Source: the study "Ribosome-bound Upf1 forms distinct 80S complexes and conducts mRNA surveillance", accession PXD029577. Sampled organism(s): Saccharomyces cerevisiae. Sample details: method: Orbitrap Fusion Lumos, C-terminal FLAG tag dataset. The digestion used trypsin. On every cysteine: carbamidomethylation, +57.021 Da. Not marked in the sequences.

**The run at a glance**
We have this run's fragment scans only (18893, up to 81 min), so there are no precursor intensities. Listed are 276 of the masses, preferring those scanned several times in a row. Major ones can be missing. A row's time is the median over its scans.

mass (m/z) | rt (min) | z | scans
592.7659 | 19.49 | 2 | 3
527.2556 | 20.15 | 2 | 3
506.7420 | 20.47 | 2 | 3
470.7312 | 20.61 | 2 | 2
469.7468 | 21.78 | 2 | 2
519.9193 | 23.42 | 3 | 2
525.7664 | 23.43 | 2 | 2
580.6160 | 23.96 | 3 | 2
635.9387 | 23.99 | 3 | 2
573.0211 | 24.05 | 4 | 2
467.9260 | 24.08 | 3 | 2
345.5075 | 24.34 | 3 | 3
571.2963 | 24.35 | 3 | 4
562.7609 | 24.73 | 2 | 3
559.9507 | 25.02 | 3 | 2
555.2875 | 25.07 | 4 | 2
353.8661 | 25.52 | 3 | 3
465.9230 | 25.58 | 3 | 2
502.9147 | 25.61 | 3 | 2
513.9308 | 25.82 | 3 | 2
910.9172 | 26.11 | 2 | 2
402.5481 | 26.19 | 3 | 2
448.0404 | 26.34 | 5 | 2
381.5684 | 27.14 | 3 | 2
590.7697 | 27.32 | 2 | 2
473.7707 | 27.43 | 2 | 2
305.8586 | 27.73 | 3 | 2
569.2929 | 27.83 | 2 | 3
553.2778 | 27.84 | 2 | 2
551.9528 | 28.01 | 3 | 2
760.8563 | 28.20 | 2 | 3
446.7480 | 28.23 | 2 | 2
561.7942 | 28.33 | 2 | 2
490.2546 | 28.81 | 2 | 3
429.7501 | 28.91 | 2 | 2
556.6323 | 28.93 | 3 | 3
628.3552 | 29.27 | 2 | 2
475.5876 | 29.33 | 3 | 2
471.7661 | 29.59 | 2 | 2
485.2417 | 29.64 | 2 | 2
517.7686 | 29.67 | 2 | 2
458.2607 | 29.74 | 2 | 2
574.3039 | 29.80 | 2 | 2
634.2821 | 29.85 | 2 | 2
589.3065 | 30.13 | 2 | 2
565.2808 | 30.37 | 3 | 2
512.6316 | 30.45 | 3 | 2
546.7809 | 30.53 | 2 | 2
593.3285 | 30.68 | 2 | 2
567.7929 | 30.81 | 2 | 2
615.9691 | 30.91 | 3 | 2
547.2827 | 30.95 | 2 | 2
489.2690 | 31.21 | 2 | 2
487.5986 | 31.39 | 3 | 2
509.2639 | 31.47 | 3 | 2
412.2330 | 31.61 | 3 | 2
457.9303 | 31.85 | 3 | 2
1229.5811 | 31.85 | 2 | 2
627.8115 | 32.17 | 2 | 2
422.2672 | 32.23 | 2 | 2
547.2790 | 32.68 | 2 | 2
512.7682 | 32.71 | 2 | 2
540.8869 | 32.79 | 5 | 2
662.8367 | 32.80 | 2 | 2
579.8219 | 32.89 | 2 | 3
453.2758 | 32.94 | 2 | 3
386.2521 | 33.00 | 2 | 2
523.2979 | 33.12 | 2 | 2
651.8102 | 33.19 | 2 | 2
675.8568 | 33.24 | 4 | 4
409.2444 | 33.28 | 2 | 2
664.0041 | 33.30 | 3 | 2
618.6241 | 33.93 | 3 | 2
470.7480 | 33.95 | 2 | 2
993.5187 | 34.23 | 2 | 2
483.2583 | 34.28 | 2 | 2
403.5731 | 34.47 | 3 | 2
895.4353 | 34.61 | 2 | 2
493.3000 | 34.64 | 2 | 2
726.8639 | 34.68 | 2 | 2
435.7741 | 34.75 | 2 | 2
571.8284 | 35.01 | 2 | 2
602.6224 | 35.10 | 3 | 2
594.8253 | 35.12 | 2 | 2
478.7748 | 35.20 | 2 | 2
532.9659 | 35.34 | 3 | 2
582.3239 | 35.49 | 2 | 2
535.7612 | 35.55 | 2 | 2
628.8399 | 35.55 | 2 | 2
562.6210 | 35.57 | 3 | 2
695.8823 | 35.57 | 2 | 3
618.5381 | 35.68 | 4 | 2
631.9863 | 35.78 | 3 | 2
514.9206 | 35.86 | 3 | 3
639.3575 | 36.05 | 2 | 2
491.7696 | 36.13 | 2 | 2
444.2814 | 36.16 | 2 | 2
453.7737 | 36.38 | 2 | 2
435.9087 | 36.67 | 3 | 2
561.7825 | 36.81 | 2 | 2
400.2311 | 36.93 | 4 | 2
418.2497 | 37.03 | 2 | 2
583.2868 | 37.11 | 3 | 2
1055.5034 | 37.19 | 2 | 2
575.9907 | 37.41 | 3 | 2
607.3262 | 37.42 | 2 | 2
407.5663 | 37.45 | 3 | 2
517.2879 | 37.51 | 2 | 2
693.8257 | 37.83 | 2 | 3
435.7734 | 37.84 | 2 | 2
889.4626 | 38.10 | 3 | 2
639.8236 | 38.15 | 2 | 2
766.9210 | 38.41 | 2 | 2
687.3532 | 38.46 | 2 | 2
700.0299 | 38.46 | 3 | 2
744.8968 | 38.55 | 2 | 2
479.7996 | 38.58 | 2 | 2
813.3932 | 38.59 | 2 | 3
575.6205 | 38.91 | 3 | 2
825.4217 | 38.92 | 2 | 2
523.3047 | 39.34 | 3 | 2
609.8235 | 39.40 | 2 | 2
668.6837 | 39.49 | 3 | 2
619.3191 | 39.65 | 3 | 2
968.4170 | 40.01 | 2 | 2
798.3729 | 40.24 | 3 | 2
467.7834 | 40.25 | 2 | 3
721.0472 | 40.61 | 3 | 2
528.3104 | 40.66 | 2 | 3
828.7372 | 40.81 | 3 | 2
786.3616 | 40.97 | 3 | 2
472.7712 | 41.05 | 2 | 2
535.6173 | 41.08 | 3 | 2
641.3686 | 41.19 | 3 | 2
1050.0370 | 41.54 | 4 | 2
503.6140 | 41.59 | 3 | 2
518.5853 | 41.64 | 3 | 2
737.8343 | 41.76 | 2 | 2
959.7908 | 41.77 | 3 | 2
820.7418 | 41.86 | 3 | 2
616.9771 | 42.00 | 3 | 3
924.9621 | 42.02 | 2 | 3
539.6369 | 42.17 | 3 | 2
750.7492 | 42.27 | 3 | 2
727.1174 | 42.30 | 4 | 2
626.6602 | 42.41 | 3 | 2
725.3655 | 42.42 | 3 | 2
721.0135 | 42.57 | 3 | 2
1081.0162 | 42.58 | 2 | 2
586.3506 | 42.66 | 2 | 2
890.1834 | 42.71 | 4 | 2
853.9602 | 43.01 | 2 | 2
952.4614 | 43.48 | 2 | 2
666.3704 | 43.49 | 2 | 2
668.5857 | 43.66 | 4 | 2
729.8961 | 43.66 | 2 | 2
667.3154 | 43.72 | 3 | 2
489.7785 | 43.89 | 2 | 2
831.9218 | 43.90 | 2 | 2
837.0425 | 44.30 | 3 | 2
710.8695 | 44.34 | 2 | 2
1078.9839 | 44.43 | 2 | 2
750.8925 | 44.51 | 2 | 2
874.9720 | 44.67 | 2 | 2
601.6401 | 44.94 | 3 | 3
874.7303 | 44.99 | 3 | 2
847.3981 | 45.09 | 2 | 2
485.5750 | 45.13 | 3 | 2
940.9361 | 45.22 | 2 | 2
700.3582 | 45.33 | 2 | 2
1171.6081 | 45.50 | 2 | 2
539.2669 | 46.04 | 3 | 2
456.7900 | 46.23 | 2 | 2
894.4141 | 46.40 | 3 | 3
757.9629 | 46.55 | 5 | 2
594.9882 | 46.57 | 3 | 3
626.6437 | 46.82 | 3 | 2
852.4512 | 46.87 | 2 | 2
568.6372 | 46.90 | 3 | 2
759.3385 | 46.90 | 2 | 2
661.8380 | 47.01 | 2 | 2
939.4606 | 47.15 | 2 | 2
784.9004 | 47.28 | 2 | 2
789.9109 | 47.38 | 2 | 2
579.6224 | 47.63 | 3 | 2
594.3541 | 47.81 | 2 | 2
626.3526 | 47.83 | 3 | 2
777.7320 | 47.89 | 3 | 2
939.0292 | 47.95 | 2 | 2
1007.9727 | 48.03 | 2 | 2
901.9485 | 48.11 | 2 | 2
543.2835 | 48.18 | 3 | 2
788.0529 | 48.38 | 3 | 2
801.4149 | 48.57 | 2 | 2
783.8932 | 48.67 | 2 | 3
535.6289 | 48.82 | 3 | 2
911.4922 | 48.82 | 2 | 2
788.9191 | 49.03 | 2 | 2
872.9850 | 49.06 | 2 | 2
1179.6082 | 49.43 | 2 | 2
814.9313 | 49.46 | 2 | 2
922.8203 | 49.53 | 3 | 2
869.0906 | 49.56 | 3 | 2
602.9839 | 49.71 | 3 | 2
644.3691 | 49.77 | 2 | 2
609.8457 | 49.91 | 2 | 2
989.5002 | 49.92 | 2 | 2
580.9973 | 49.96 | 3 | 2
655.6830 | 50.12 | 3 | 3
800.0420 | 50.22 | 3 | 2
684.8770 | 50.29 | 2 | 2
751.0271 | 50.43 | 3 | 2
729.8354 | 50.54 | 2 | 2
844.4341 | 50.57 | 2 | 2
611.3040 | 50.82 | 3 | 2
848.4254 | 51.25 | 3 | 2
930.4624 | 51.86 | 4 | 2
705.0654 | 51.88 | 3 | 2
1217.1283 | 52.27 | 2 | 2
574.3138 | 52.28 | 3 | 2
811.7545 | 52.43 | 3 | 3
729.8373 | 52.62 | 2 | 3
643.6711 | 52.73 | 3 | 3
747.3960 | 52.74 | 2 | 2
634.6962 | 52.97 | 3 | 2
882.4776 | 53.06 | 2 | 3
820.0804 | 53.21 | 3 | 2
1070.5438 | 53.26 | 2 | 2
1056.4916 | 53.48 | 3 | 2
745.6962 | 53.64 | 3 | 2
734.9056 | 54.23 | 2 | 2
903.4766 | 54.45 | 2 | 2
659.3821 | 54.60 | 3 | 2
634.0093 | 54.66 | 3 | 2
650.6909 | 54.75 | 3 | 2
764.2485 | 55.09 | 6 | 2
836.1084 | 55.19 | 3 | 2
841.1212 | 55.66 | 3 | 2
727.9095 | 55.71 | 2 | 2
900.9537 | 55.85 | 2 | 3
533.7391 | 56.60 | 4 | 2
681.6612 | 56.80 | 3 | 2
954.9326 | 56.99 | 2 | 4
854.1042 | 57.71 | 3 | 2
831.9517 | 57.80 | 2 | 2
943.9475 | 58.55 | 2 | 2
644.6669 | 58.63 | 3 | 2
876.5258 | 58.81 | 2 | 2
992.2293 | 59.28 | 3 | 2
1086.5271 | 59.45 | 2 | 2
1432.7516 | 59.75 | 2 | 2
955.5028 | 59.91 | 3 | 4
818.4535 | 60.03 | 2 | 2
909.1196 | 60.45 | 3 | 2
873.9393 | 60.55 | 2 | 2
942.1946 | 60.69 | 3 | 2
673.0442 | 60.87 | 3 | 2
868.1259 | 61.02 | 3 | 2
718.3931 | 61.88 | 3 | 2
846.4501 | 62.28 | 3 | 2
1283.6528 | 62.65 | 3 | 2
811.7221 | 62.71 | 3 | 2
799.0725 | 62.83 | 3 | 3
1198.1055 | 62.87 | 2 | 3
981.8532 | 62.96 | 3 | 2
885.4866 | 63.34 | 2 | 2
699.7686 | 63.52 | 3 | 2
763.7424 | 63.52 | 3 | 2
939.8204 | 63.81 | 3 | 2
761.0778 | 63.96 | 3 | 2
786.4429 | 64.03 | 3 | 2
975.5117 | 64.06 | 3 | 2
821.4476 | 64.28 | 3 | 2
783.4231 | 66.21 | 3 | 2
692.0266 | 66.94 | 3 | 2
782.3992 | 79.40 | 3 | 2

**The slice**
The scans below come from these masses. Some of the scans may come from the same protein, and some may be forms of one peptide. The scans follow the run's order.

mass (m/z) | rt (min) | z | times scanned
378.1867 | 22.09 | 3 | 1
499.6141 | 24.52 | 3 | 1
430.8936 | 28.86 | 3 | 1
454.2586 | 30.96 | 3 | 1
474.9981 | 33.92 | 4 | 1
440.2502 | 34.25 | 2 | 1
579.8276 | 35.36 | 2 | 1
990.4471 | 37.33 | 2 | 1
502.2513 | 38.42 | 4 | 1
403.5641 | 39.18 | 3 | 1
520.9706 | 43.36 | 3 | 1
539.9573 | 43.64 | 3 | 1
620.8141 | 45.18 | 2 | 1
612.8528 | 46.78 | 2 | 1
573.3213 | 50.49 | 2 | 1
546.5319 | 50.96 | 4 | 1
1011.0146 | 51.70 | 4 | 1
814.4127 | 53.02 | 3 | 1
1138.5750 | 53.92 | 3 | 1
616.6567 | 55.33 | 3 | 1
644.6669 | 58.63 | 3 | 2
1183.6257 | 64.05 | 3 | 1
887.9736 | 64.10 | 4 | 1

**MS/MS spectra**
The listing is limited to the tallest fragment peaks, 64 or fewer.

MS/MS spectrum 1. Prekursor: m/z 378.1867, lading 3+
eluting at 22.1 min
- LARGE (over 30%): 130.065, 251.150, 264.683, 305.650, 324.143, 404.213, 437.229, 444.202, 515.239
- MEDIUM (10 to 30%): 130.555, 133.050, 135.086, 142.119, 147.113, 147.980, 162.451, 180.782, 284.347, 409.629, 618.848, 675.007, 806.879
First choice: LHWVESM[Oxidation]SK (confidence 90%)
Assignments:
147.113: y1
251.150: b2
404.213: y4-CH4SO
437.229: b3

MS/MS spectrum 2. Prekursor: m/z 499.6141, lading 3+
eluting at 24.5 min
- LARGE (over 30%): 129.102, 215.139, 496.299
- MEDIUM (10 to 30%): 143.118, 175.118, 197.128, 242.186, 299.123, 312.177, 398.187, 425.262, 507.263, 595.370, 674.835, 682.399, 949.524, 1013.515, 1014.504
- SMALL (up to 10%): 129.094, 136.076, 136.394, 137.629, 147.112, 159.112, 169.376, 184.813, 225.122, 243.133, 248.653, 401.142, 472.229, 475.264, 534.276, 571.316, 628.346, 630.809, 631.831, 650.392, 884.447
First choice: ELLKPSM[Oxidation]SVALHR (confidence 99%)
Assignments:
175.118: y1
215.139: a2
225.122: b2-H2O
242.186: internal-LK
243.133: b2
248.653: y4 2+
312.177: y2
425.262: y3
475.264: y9-CH4SO 2+
496.299: y4
507.263: y9 2+
571.316: y10 2+
595.370: y5
650.392: b6-H2O
682.399: y6
884.447: b8-H2O
949.524: y9-CH4SO
1013.515: y9

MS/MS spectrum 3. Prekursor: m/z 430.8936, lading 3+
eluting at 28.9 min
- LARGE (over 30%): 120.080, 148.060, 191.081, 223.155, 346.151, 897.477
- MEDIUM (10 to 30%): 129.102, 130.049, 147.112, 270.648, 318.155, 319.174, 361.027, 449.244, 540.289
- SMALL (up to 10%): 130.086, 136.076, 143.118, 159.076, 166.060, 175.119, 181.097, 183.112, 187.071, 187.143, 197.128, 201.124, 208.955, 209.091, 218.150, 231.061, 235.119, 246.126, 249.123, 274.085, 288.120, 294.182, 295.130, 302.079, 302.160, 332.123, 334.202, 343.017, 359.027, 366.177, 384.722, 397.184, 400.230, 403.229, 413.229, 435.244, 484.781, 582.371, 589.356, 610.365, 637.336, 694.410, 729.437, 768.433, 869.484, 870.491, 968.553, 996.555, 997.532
First choice: KRDPITGEVFE (confidence 99%)
Assignments:
120.080: immonium F
130.049: y1-H2O
148.060: y1
288.120: internal-TGE
295.130: y2
384.722: b7 2+
400.230: b3
449.244: b8 2+
582.371: a5
610.365: b5
768.433: b7
869.484: a8
870.491: a8 isotope
897.477: b8
968.553: a9
996.555: b9

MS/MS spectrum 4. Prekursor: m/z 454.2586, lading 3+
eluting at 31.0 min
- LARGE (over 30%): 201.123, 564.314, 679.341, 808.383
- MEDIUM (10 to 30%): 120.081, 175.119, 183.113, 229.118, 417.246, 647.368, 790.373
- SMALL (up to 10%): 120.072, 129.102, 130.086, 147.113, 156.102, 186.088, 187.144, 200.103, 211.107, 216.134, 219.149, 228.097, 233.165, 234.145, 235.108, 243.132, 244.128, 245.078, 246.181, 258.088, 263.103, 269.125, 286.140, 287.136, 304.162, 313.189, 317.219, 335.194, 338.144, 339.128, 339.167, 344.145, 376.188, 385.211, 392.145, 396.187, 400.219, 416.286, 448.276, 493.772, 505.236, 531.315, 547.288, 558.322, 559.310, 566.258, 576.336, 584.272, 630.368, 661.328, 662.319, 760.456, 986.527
First choice: FVKPCVVDVAVK (confidence 90%)
Assignments:
120.081: immonium F
129.102: y1-H2O
130.086: y1-NH3
147.113: y1
219.149: a2
246.181: y2
317.219: y3
416.286: y4
493.772: y9 2+
531.315: y5
986.527: y9

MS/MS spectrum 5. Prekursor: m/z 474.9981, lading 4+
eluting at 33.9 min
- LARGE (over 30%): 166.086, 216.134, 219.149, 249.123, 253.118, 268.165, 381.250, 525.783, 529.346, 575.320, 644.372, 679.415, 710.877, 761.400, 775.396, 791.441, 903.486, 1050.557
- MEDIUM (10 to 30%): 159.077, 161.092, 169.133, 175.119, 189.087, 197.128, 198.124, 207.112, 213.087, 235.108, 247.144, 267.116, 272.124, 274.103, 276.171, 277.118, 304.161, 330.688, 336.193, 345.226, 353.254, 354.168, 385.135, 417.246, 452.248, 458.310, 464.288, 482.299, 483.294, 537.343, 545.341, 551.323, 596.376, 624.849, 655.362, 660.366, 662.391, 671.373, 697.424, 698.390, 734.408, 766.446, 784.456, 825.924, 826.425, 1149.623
First choice: VFETGDVVFKDDKLER (confidence 99%)
Assignments:
175.119: y1
219.149: a2
247.144: b2
272.124: internal-GDV
274.103: internal-TGD
304.161: y2
330.688: y5 2+
417.246: y3
452.248: y7 2+
525.783: y8 2+
545.341: y4
575.320: y9 2+
624.849: y10 2+
660.366: y5
710.877: y12 2+
761.400: y13 2+
775.396: y6
825.924: y14 2+
826.425: y14 2+ isotope
903.486: y7
1050.557: y8
1149.623: y9

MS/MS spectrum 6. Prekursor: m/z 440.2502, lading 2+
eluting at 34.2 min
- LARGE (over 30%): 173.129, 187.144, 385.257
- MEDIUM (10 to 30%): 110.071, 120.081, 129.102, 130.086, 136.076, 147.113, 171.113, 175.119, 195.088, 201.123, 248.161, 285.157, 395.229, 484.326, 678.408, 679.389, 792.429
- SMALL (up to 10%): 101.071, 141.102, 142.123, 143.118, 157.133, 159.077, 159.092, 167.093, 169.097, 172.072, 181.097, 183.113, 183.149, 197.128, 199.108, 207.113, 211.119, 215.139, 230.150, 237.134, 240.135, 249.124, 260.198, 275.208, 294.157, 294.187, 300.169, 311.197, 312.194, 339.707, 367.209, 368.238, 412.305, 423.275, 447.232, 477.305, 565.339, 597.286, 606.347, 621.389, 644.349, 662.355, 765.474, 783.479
First choice: SLNGLFTK (confidence 99%)
Assignments:
120.081: immonium F
129.102: y1-H2O
130.086: y1-NH3
147.113: y1
173.129: a2
183.113: b2-H2O
201.123: b2
230.150: y2-H2O
248.161: y2
285.157: internal-LNG
395.229: y3
565.339: y5
662.355: y6-NH3

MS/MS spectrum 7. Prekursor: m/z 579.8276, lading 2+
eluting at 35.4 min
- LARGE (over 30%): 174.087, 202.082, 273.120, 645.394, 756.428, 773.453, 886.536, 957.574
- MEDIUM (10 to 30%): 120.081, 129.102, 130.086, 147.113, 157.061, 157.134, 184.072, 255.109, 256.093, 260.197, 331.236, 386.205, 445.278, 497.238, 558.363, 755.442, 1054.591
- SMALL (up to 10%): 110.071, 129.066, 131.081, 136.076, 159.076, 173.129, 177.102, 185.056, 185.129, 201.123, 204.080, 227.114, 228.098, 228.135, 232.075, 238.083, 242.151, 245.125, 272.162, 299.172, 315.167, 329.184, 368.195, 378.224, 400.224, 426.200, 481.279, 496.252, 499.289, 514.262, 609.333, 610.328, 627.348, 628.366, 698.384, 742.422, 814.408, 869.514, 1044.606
First choice: NSALQSLNALK (confidence 99%)
Assignments:
129.102: y1-H2O
130.086: y1-NH3
131.081: internal-SA-CO
147.113: y1
157.134: internal-AL-CO
159.076: internal-SA
173.129: internal-SL-CO
174.087: a2
184.072: b2-H2O
185.056: b2-NH3
185.129: internal-AL
201.123: internal-SL
202.082: b2
228.135: internal-LN
242.151: internal-LQ
245.125: a3
255.109: b3-H2O
256.093: b3-NH3
260.197: y2
272.162: internal-SAL
273.120: b3
299.172: internal-LNA
315.167: internal-SLN
329.184: internal-LQS
331.236: y3
368.195: b4-H2O
378.224: y7-H2O 2+
386.205: b4
445.278: y4
496.252: b5-H2O
497.238: b5-NH3
514.262: b5
558.363: y5
628.366: y6-NH3
645.394: y6
755.442: y7-H2O
756.428: y7-NH3
773.453: y7
869.514: y8-NH3
886.536: y8
957.574: y9
1044.606: y10

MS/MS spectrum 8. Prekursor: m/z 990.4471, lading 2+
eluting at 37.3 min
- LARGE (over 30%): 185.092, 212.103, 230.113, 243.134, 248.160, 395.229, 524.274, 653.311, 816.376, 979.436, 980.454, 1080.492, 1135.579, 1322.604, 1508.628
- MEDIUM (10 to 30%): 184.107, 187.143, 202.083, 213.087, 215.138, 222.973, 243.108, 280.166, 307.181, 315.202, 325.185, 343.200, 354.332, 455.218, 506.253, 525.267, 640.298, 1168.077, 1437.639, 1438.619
First choice: QTLEADNQTYYEEFTK (confidence 99%)
Assignments:
187.143: internal-TL-CO
212.103: b2-H2O
213.087: b2-NH3
215.138: internal-TL
230.113: b2
243.108: internal-NQ
243.134: internal-LE
248.160: y2
315.202: a3
325.185: b3-H2O
343.200: b3
395.229: y3
455.218: b4-NH3
506.253: y4-H2O
524.274: y4
525.267: b5-H2O
640.298: b6-H2O
653.311: y5
816.376: y6
979.436: y7
1080.492: y8
1322.604: y10
1437.639: y11
1438.619: b12-H2O
1508.628: y12

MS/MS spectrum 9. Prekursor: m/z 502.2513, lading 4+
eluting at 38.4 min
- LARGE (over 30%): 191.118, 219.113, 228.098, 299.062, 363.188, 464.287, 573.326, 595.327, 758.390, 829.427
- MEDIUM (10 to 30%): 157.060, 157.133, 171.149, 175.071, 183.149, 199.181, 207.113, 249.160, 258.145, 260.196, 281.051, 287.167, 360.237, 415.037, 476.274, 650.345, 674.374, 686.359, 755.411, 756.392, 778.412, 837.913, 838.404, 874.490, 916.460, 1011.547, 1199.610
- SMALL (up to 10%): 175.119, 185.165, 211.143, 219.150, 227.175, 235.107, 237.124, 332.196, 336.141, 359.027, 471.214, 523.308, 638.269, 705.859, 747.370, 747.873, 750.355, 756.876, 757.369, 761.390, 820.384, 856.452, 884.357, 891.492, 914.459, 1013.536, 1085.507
First choice: FALYTDFHHTVTPLSEK (confidence 90%)
Assignments:
191.118: a2
219.113: b2
258.145: y2-H2O
287.167: y5 2+
332.196: b3
363.188: y3
476.274: y4
573.326: y5
674.374: y6
705.859: y12 2+
747.370: y13-H2O 2+
747.873: y13-NH3 2+
756.876: b13-H2O 2+
837.913: y14 2+
874.490: y8
1011.547: y9

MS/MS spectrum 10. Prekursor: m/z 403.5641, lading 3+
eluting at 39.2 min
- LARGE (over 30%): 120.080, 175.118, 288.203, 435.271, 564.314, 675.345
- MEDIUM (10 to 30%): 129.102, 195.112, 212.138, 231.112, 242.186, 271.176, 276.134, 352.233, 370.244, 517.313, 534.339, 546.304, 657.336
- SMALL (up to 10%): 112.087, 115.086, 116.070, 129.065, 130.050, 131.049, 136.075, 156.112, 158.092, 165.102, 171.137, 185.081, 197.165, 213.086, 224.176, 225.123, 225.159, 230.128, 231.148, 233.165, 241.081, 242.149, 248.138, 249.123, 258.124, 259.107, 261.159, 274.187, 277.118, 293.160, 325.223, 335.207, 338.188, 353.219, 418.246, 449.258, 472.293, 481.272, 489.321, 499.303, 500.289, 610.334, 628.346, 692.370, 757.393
First choice: KLQFQEFLR (confidence 99%)
Assignments:
112.087: immonium R-NH3
120.080: immonium F
158.092: y1-NH3
175.118: y1
224.176: b2-H2O
225.159: b2-NH3
233.165: internal-FL-CO
242.149: internal-LQ
242.186: b2
248.138: internal-QF-CO
249.123: internal-EF-CO
259.107: internal-EF-H2O
261.159: internal-FL
271.176: y2-NH3
276.134: internal-QF
277.118: internal-EF
288.203: y2
352.233: b3-H2O
353.219: b3-NH3
370.244: b3
418.246: y3-NH3
435.271: y3
489.321: a4
499.303: b4-H2O
500.289: b4-NH3
517.313: b4
546.304: y4-H2O
564.314: y4
628.346: b5-NH3
675.345: y5-NH3
692.370: y5
757.393: b6-NH3

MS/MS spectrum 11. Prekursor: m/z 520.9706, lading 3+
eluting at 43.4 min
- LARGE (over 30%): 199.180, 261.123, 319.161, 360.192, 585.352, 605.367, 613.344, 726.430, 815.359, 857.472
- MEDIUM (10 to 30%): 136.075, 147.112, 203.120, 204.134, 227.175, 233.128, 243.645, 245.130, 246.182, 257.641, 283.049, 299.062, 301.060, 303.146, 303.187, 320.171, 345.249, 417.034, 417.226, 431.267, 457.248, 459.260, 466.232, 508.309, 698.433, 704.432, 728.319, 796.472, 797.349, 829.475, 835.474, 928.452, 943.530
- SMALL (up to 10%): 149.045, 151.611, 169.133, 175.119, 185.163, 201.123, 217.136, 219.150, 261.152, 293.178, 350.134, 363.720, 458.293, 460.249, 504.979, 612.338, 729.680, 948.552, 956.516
First choice: YRPPVLMVPYVVK (confidence 99%)
Assignments:
136.075: immonium Y
147.112: y1
246.182: y2
257.641: b4 2+
303.146: b2-NH3
303.187: y5 2+
320.171: b2
345.249: y3
360.192: internal-VPY
363.720: b6 2+
417.226: b3
459.260: internal-VPYV
508.309: y4
585.352: a5
605.367: y5
613.344: b5
698.433: a6
704.432: y6
726.430: b6
829.475: a7
835.474: y7
857.472: b7
948.552: y8

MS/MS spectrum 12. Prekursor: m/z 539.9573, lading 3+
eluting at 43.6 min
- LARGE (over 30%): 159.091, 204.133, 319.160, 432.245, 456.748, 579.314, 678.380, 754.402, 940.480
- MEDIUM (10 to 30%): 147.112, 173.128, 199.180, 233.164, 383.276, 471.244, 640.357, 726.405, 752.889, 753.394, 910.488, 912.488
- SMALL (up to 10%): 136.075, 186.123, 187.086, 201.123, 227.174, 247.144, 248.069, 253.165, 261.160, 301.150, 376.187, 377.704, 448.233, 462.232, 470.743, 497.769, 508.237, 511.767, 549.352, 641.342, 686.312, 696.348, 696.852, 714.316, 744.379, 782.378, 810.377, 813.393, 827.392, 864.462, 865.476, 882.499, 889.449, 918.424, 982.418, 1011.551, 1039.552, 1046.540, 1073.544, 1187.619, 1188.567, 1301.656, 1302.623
First choice: ILRPCNWVFLDGK (confidence 99%)
Assignments:
147.112: y1
159.091: immonium W
186.123: y2-H2O
199.180: a2
204.133: y2
227.174: b2
233.164: internal-FL-CO
247.144: internal-VF
261.160: internal-FL
301.150: y3-H2O
319.160: y3
376.187: internal-FLD
377.704: b6 2+
383.276: b3
432.245: y4
462.232: b7-NH3 2+
470.743: b7 2+
511.767: b8-NH3 2+
579.314: y5
640.357: b5
641.342: b10-H2O 2+
678.380: y6
696.348: y11 2+
696.852: y11 2+ isotope
726.405: a6
744.379: y12-NH3 2+
752.889: y12 2+
753.394: y12 2+ isotope
754.402: b6
864.462: y7
912.488: a7
940.480: b7
1011.551: a8
1039.552: b8

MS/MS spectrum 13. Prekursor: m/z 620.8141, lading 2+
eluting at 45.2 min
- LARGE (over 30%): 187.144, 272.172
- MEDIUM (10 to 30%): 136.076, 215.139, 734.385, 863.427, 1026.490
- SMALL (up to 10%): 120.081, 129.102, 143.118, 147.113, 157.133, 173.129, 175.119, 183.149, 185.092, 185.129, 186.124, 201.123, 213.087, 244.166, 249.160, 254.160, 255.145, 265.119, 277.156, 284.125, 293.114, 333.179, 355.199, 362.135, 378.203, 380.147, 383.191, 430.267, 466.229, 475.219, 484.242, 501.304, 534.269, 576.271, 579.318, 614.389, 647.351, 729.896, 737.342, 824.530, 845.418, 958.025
First choice: TLYESLFDPR (confidence 99%)
Assignments:
120.081: immonium F
136.076: immonium Y
173.129: internal-SL-CO
175.119: y1
185.092: internal-DP-CO
187.144: a2
201.123: internal-SL
213.087: internal-DP
215.139: b2
249.160: internal-LY-CO
254.160: y2-H2O
255.145: y2-NH3
265.119: internal-YE-CO
272.172: y2
277.156: internal-LY
293.114: internal-YE
362.135: internal-YES-H2O
378.203: b3
380.147: internal-YES
534.269: y4
576.271: b5-H2O
647.351: y5
734.385: y6
845.418: y7-H2O
863.427: y7
1026.490: y8

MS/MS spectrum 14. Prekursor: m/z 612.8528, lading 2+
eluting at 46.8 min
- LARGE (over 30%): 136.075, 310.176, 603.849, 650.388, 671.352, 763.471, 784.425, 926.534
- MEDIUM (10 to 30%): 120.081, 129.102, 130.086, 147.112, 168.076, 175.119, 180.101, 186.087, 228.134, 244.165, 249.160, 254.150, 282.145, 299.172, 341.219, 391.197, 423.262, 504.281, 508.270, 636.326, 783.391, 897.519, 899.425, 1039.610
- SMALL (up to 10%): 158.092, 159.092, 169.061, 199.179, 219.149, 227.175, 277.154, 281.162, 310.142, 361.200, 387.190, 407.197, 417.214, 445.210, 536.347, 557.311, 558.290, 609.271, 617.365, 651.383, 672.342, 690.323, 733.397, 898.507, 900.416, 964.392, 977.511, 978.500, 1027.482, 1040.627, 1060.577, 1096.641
First choice: QGIYLNLLYK (confidence 99%)
Assignments:
129.102: y1-H2O
130.086: y1-NH3
136.075: immonium Y
147.112: y1
158.092: a2
168.076: b2-H2O
169.061: b2-NH3
186.087: b2
199.179: internal-LL-CO
227.175: internal-LL
228.134: internal-LN
249.160: internal-IY-CO
277.154: internal-IY
281.162: b3-H2O
282.145: b3-NH3
299.172: b3
310.176: y2
341.219: internal-LNL
391.197: internal-YLN
423.262: y3
445.210: b4-NH3
504.281: internal-IYLN
536.347: y4
557.311: b5-H2O
558.290: b5-NH3
603.849: precursor-H2O 2+
650.388: y5
671.352: b6-H2O
672.342: b6-NH3
763.471: y6
897.519: b8-H2O
898.507: b8-NH3
926.534: y7
1039.610: y8
1060.577: b9-H2O
1096.641: y9

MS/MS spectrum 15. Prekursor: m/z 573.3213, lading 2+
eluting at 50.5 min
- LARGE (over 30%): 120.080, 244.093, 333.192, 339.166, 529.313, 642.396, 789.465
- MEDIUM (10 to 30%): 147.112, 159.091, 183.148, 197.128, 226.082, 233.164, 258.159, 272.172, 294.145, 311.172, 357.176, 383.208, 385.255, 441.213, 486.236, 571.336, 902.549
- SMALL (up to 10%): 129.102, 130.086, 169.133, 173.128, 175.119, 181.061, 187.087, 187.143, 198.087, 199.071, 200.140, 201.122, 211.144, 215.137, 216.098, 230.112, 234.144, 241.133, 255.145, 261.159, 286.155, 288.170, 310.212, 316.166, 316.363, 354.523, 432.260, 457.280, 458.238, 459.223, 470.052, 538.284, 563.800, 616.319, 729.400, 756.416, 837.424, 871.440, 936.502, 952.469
First choice: ENLFLPVWK (confidence 99%)
Assignments:
120.080: immonium F
129.102: y1-H2O
130.086: y1-NH3
147.112: y1
159.091: immonium W
169.133: internal-PV-CO
183.148: internal-LP-CO
197.128: internal-PV
211.144: internal-LP
216.098: a2
226.082: b2-H2O
233.164: internal-LF-CO
244.093: b2
258.159: internal-VW-CO
261.159: internal-LF
286.155: internal-VW
310.212: internal-LPV
316.166: y2-NH3
333.192: y2
339.166: b3-H2O
357.176: b3
383.208: internal-PVW
432.260: y3
457.280: internal-FLPV
486.236: b4-H2O
529.313: y4
642.396: y5
789.465: y6
902.549: y7

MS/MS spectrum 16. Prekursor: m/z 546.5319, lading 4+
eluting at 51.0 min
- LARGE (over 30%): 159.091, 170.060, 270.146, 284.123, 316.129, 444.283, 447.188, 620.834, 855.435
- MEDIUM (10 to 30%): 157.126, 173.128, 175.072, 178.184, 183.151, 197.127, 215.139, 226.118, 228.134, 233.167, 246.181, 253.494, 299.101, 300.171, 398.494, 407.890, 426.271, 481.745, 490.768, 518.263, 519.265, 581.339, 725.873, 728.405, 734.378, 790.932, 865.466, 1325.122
First choice: SSLWEINNFINHFHPTVK (confidence 99%)
Assignments:
159.091: immonium W
175.072: b2
228.134: internal-IN
246.181: y2
270.146: b3-H2O
300.171: internal-LW
316.129: internal-WE
426.271: y4-H2O
444.283: y4
481.745: y8-NH3 2+
581.339: y5
725.873: y12-NH3 2+
728.405: y6
734.378: y12 2+
855.435: y14 2+
865.466: y7

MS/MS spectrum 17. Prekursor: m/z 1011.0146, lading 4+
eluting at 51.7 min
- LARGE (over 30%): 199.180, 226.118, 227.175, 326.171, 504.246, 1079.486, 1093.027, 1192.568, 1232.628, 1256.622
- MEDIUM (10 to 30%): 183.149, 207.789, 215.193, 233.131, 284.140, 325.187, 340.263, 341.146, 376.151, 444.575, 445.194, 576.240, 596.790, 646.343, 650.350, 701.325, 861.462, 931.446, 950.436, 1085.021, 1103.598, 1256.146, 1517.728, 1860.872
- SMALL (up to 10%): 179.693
First choice: LIIPYDKPWYEIPLDPQVGQNDDVEELSKEQIEK (confidence 90%)
Assignments:
199.180: a2
226.118: internal-PQ
227.175: b2
284.140: internal-PW
325.187: internal-PQV
326.171: internal-PLD
340.263: b3
341.146: internal-DPQ
376.151: internal-PYD
444.575: y11 3+
504.246: internal-PYDK
576.240: internal-PWYE
646.343: y5
650.350: internal-PLDPQV
861.462: y7
1093.027: y19 2+
1103.598: y9
1232.628: y10
1860.872: y16

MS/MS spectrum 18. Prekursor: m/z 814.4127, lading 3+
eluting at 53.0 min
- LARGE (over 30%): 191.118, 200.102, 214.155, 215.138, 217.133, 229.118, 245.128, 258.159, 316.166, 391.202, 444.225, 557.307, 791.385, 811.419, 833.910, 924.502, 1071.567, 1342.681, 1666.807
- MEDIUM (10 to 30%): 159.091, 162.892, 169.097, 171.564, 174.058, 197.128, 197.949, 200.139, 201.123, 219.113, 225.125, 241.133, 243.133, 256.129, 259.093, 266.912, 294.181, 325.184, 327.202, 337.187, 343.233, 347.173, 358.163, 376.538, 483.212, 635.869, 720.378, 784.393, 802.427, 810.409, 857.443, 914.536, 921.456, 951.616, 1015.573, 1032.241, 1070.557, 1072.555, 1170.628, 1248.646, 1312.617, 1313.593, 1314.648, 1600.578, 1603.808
First choice: AFPFAQIPASVYEVHM[Oxidation]ETLFK (confidence 90%)
Assignments:
191.118: a2
219.113: b2
294.181: y2
316.166: b3
784.393: y6
833.910: y14 2+
921.456: y7
1312.617: y10
1666.807: y14

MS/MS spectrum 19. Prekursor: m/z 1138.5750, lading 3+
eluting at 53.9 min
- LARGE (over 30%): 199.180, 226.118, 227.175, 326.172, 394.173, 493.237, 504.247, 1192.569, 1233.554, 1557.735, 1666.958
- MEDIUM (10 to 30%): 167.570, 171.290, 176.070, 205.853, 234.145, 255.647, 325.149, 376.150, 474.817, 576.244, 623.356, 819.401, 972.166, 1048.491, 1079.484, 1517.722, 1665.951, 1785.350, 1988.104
First choice: LIIPYDKPWYEIPLDPQVGQNDDVEELSK (confidence 60%)
Assignments:
199.180: a2
227.175: b2
234.145: y2
326.172: internal-PLD
376.150: internal-PYD
504.247: internal-PYDK
576.244: internal-PWYE
819.401: y7
1233.554: y11
1557.735: y14

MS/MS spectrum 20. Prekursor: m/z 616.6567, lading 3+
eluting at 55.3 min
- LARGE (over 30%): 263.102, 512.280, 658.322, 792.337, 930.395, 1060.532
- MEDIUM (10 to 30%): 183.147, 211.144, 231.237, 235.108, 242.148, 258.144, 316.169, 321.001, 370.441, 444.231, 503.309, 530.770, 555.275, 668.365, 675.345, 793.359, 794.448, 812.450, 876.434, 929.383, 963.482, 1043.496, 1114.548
First choice: QALAQYLPSLEQIMDK (confidence 90%)
Assignments:
512.280: b5
530.770: y9 2+
555.275: internal-PSLEQ
658.322: b6-NH3
668.365: internal-PSLEQI
675.345: b6
963.482: y8
1043.496: y9-NH3
1060.532: y9

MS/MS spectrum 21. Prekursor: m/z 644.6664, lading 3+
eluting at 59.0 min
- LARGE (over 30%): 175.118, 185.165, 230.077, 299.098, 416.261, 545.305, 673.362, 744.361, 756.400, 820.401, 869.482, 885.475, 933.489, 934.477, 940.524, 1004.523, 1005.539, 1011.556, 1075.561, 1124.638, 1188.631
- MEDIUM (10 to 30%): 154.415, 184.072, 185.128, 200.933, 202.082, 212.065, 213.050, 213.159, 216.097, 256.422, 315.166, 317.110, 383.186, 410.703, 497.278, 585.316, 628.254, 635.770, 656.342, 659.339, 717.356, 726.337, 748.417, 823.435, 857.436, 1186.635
First choice: NDSLSGAVIAAIM[Oxidation]QEAGLR (confidence 99%)
Assignments:
175.118: y1
185.128: internal-IA
185.165: internal-VI-CO
202.082: a2
212.065: b2-H2O
213.050: b2-NH3
213.159: internal-VI
216.097: internal-SGA
230.077: b2
299.098: b3-H2O
315.166: internal-SGAV
317.110: b3
410.703: y7 2+
416.261: y4
545.305: y5
628.254: b7-NH3
656.342: y6-NH3
673.362: y6
726.337: b8-H2O
744.361: b8
756.400: y7-CH4SO
820.401: y7
857.436: b9
869.482: y8-CH4SO
933.489: y8
940.524: y9-CH4SO
1004.523: y9
1011.556: y10-CH4SO
1075.561: y10
1124.638: y11-CH4SO
1188.631: y11

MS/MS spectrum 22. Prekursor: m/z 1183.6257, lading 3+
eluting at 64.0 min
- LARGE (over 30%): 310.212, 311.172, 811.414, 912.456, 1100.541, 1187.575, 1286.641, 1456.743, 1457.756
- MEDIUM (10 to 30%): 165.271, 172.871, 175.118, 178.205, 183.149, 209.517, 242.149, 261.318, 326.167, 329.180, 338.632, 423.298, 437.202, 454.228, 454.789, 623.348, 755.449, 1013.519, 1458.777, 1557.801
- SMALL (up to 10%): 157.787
First choice: IQSVPLVIGQFLEPIDQNTGIVSSTTGMSYVVR (confidence 90%)
Assignments:
175.118: y1
242.149: b2
310.212: internal-VPL
311.172: b3-H2O
329.180: b3
423.298: internal-PLVI
454.228: internal-PIDQ
623.348: y5
811.414: y7
912.456: y8
1013.519: y9
1100.541: y10
1187.575: y11
1286.641: y12
1456.743: y14
1457.756: y14 isotope
1557.801: y15

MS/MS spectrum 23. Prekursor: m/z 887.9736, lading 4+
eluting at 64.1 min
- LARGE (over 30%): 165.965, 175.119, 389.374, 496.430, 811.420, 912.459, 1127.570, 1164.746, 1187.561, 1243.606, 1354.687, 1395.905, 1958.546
Same neutral mass as scan 22, in a different charge state and at about the same time. Shared peaks include scan 22's y1, y7, y8 and y11.
First choice: IQSVPLVIGQFLEPIDQNTGIVSSTTGMSYVVR (confidence 60%)
Assignments:
175.119: y1
811.420: y7
912.459: y8
1127.570: y21 2+
1187.561: y11

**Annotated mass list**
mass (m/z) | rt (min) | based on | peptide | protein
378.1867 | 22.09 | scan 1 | LHWVESM[Oxidation]SK | VPH1
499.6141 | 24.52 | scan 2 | ELLKPSM[Oxidation]SVALHR | RPT3
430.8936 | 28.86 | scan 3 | KRDPITGEVFE | ERG5
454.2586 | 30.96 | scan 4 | FVKPCVVDVAVK | ERG5
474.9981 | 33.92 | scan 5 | VFETGDVVFKDDKLER | FRS1
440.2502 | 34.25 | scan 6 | SLNGLFTK | ERG5
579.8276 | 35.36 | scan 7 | NSALQSLNALK | MAK21
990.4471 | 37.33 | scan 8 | QTLEADNQTYYEEFTK | MAK21
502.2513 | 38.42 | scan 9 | FALYTDFHHTVTPLSEK | ERG5
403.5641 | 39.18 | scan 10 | KLQFQEFLR | NAM9
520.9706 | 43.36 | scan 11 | YRPPVLMVPYVVK | ERG5
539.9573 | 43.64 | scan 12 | ILRPCNWVFLDGK | ERG5
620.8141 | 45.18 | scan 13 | TLYESLFDPR | MAK21
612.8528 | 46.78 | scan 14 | QGIYLNLLYK | MAK21
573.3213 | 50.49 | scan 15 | ENLFLPVWK | NCL1
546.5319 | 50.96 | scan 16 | SSLWEINNFINHFHPTVK | MAK21
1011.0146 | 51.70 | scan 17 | LIIPYDKPWYEIPLDPQVGQNDDVEELSKEQIEK | MAK21
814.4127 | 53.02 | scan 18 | AFPFAQIPASVYEVHM[Oxidation]ETLFK | MAK21
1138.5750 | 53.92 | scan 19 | LIIPYDKPWYEIPLDPQVGQNDDVEELSK (uncertain) | MAK21, if the peptide is right
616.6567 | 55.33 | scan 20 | QALAQYLPSLEQIMDK | ERG5
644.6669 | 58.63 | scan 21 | NDSLSGAVIAAIM[Oxidation]QEAGLR | RPT3
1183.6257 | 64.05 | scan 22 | IQSVPLVIGQFLEPIDQNTGIVSSTTGMSYVVR | RPT3
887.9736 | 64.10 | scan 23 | IQSVPLVIGQFLEPIDQNTGIVSSTTGMSYVVR (uncertain) | RPT3, if the peptide is right

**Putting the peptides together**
- Scans 2, 21 and 22: 3 peptides of 26S proteasome regulatory subunit 6B homolog (RPT3, P33298). These scans cover residues 89-121, 129-141 and 375-393 of its 428 residues. Scan 23 may belong here too.
- Scans 3, 4, 6, 9, 11, 12 and 20: 7 peptides of C-22 sterol desaturase ERG5 (ERG5, P54781). These scans cover residues 133-157, 165-188, 399-411, 493-509 and 528-538 of its 538 residues.
- Scans 7, 8, 13, 14, 16, 17 and 18: 7 peptides of Ribosome biogenesis protein MAK21 (MAK21, Q12176). These scans cover residues 211-244, 251-266, 318-328, 567-587, 621-630, 637-646 and 741-758 of its 1025 residues. Scan 19 may belong here too.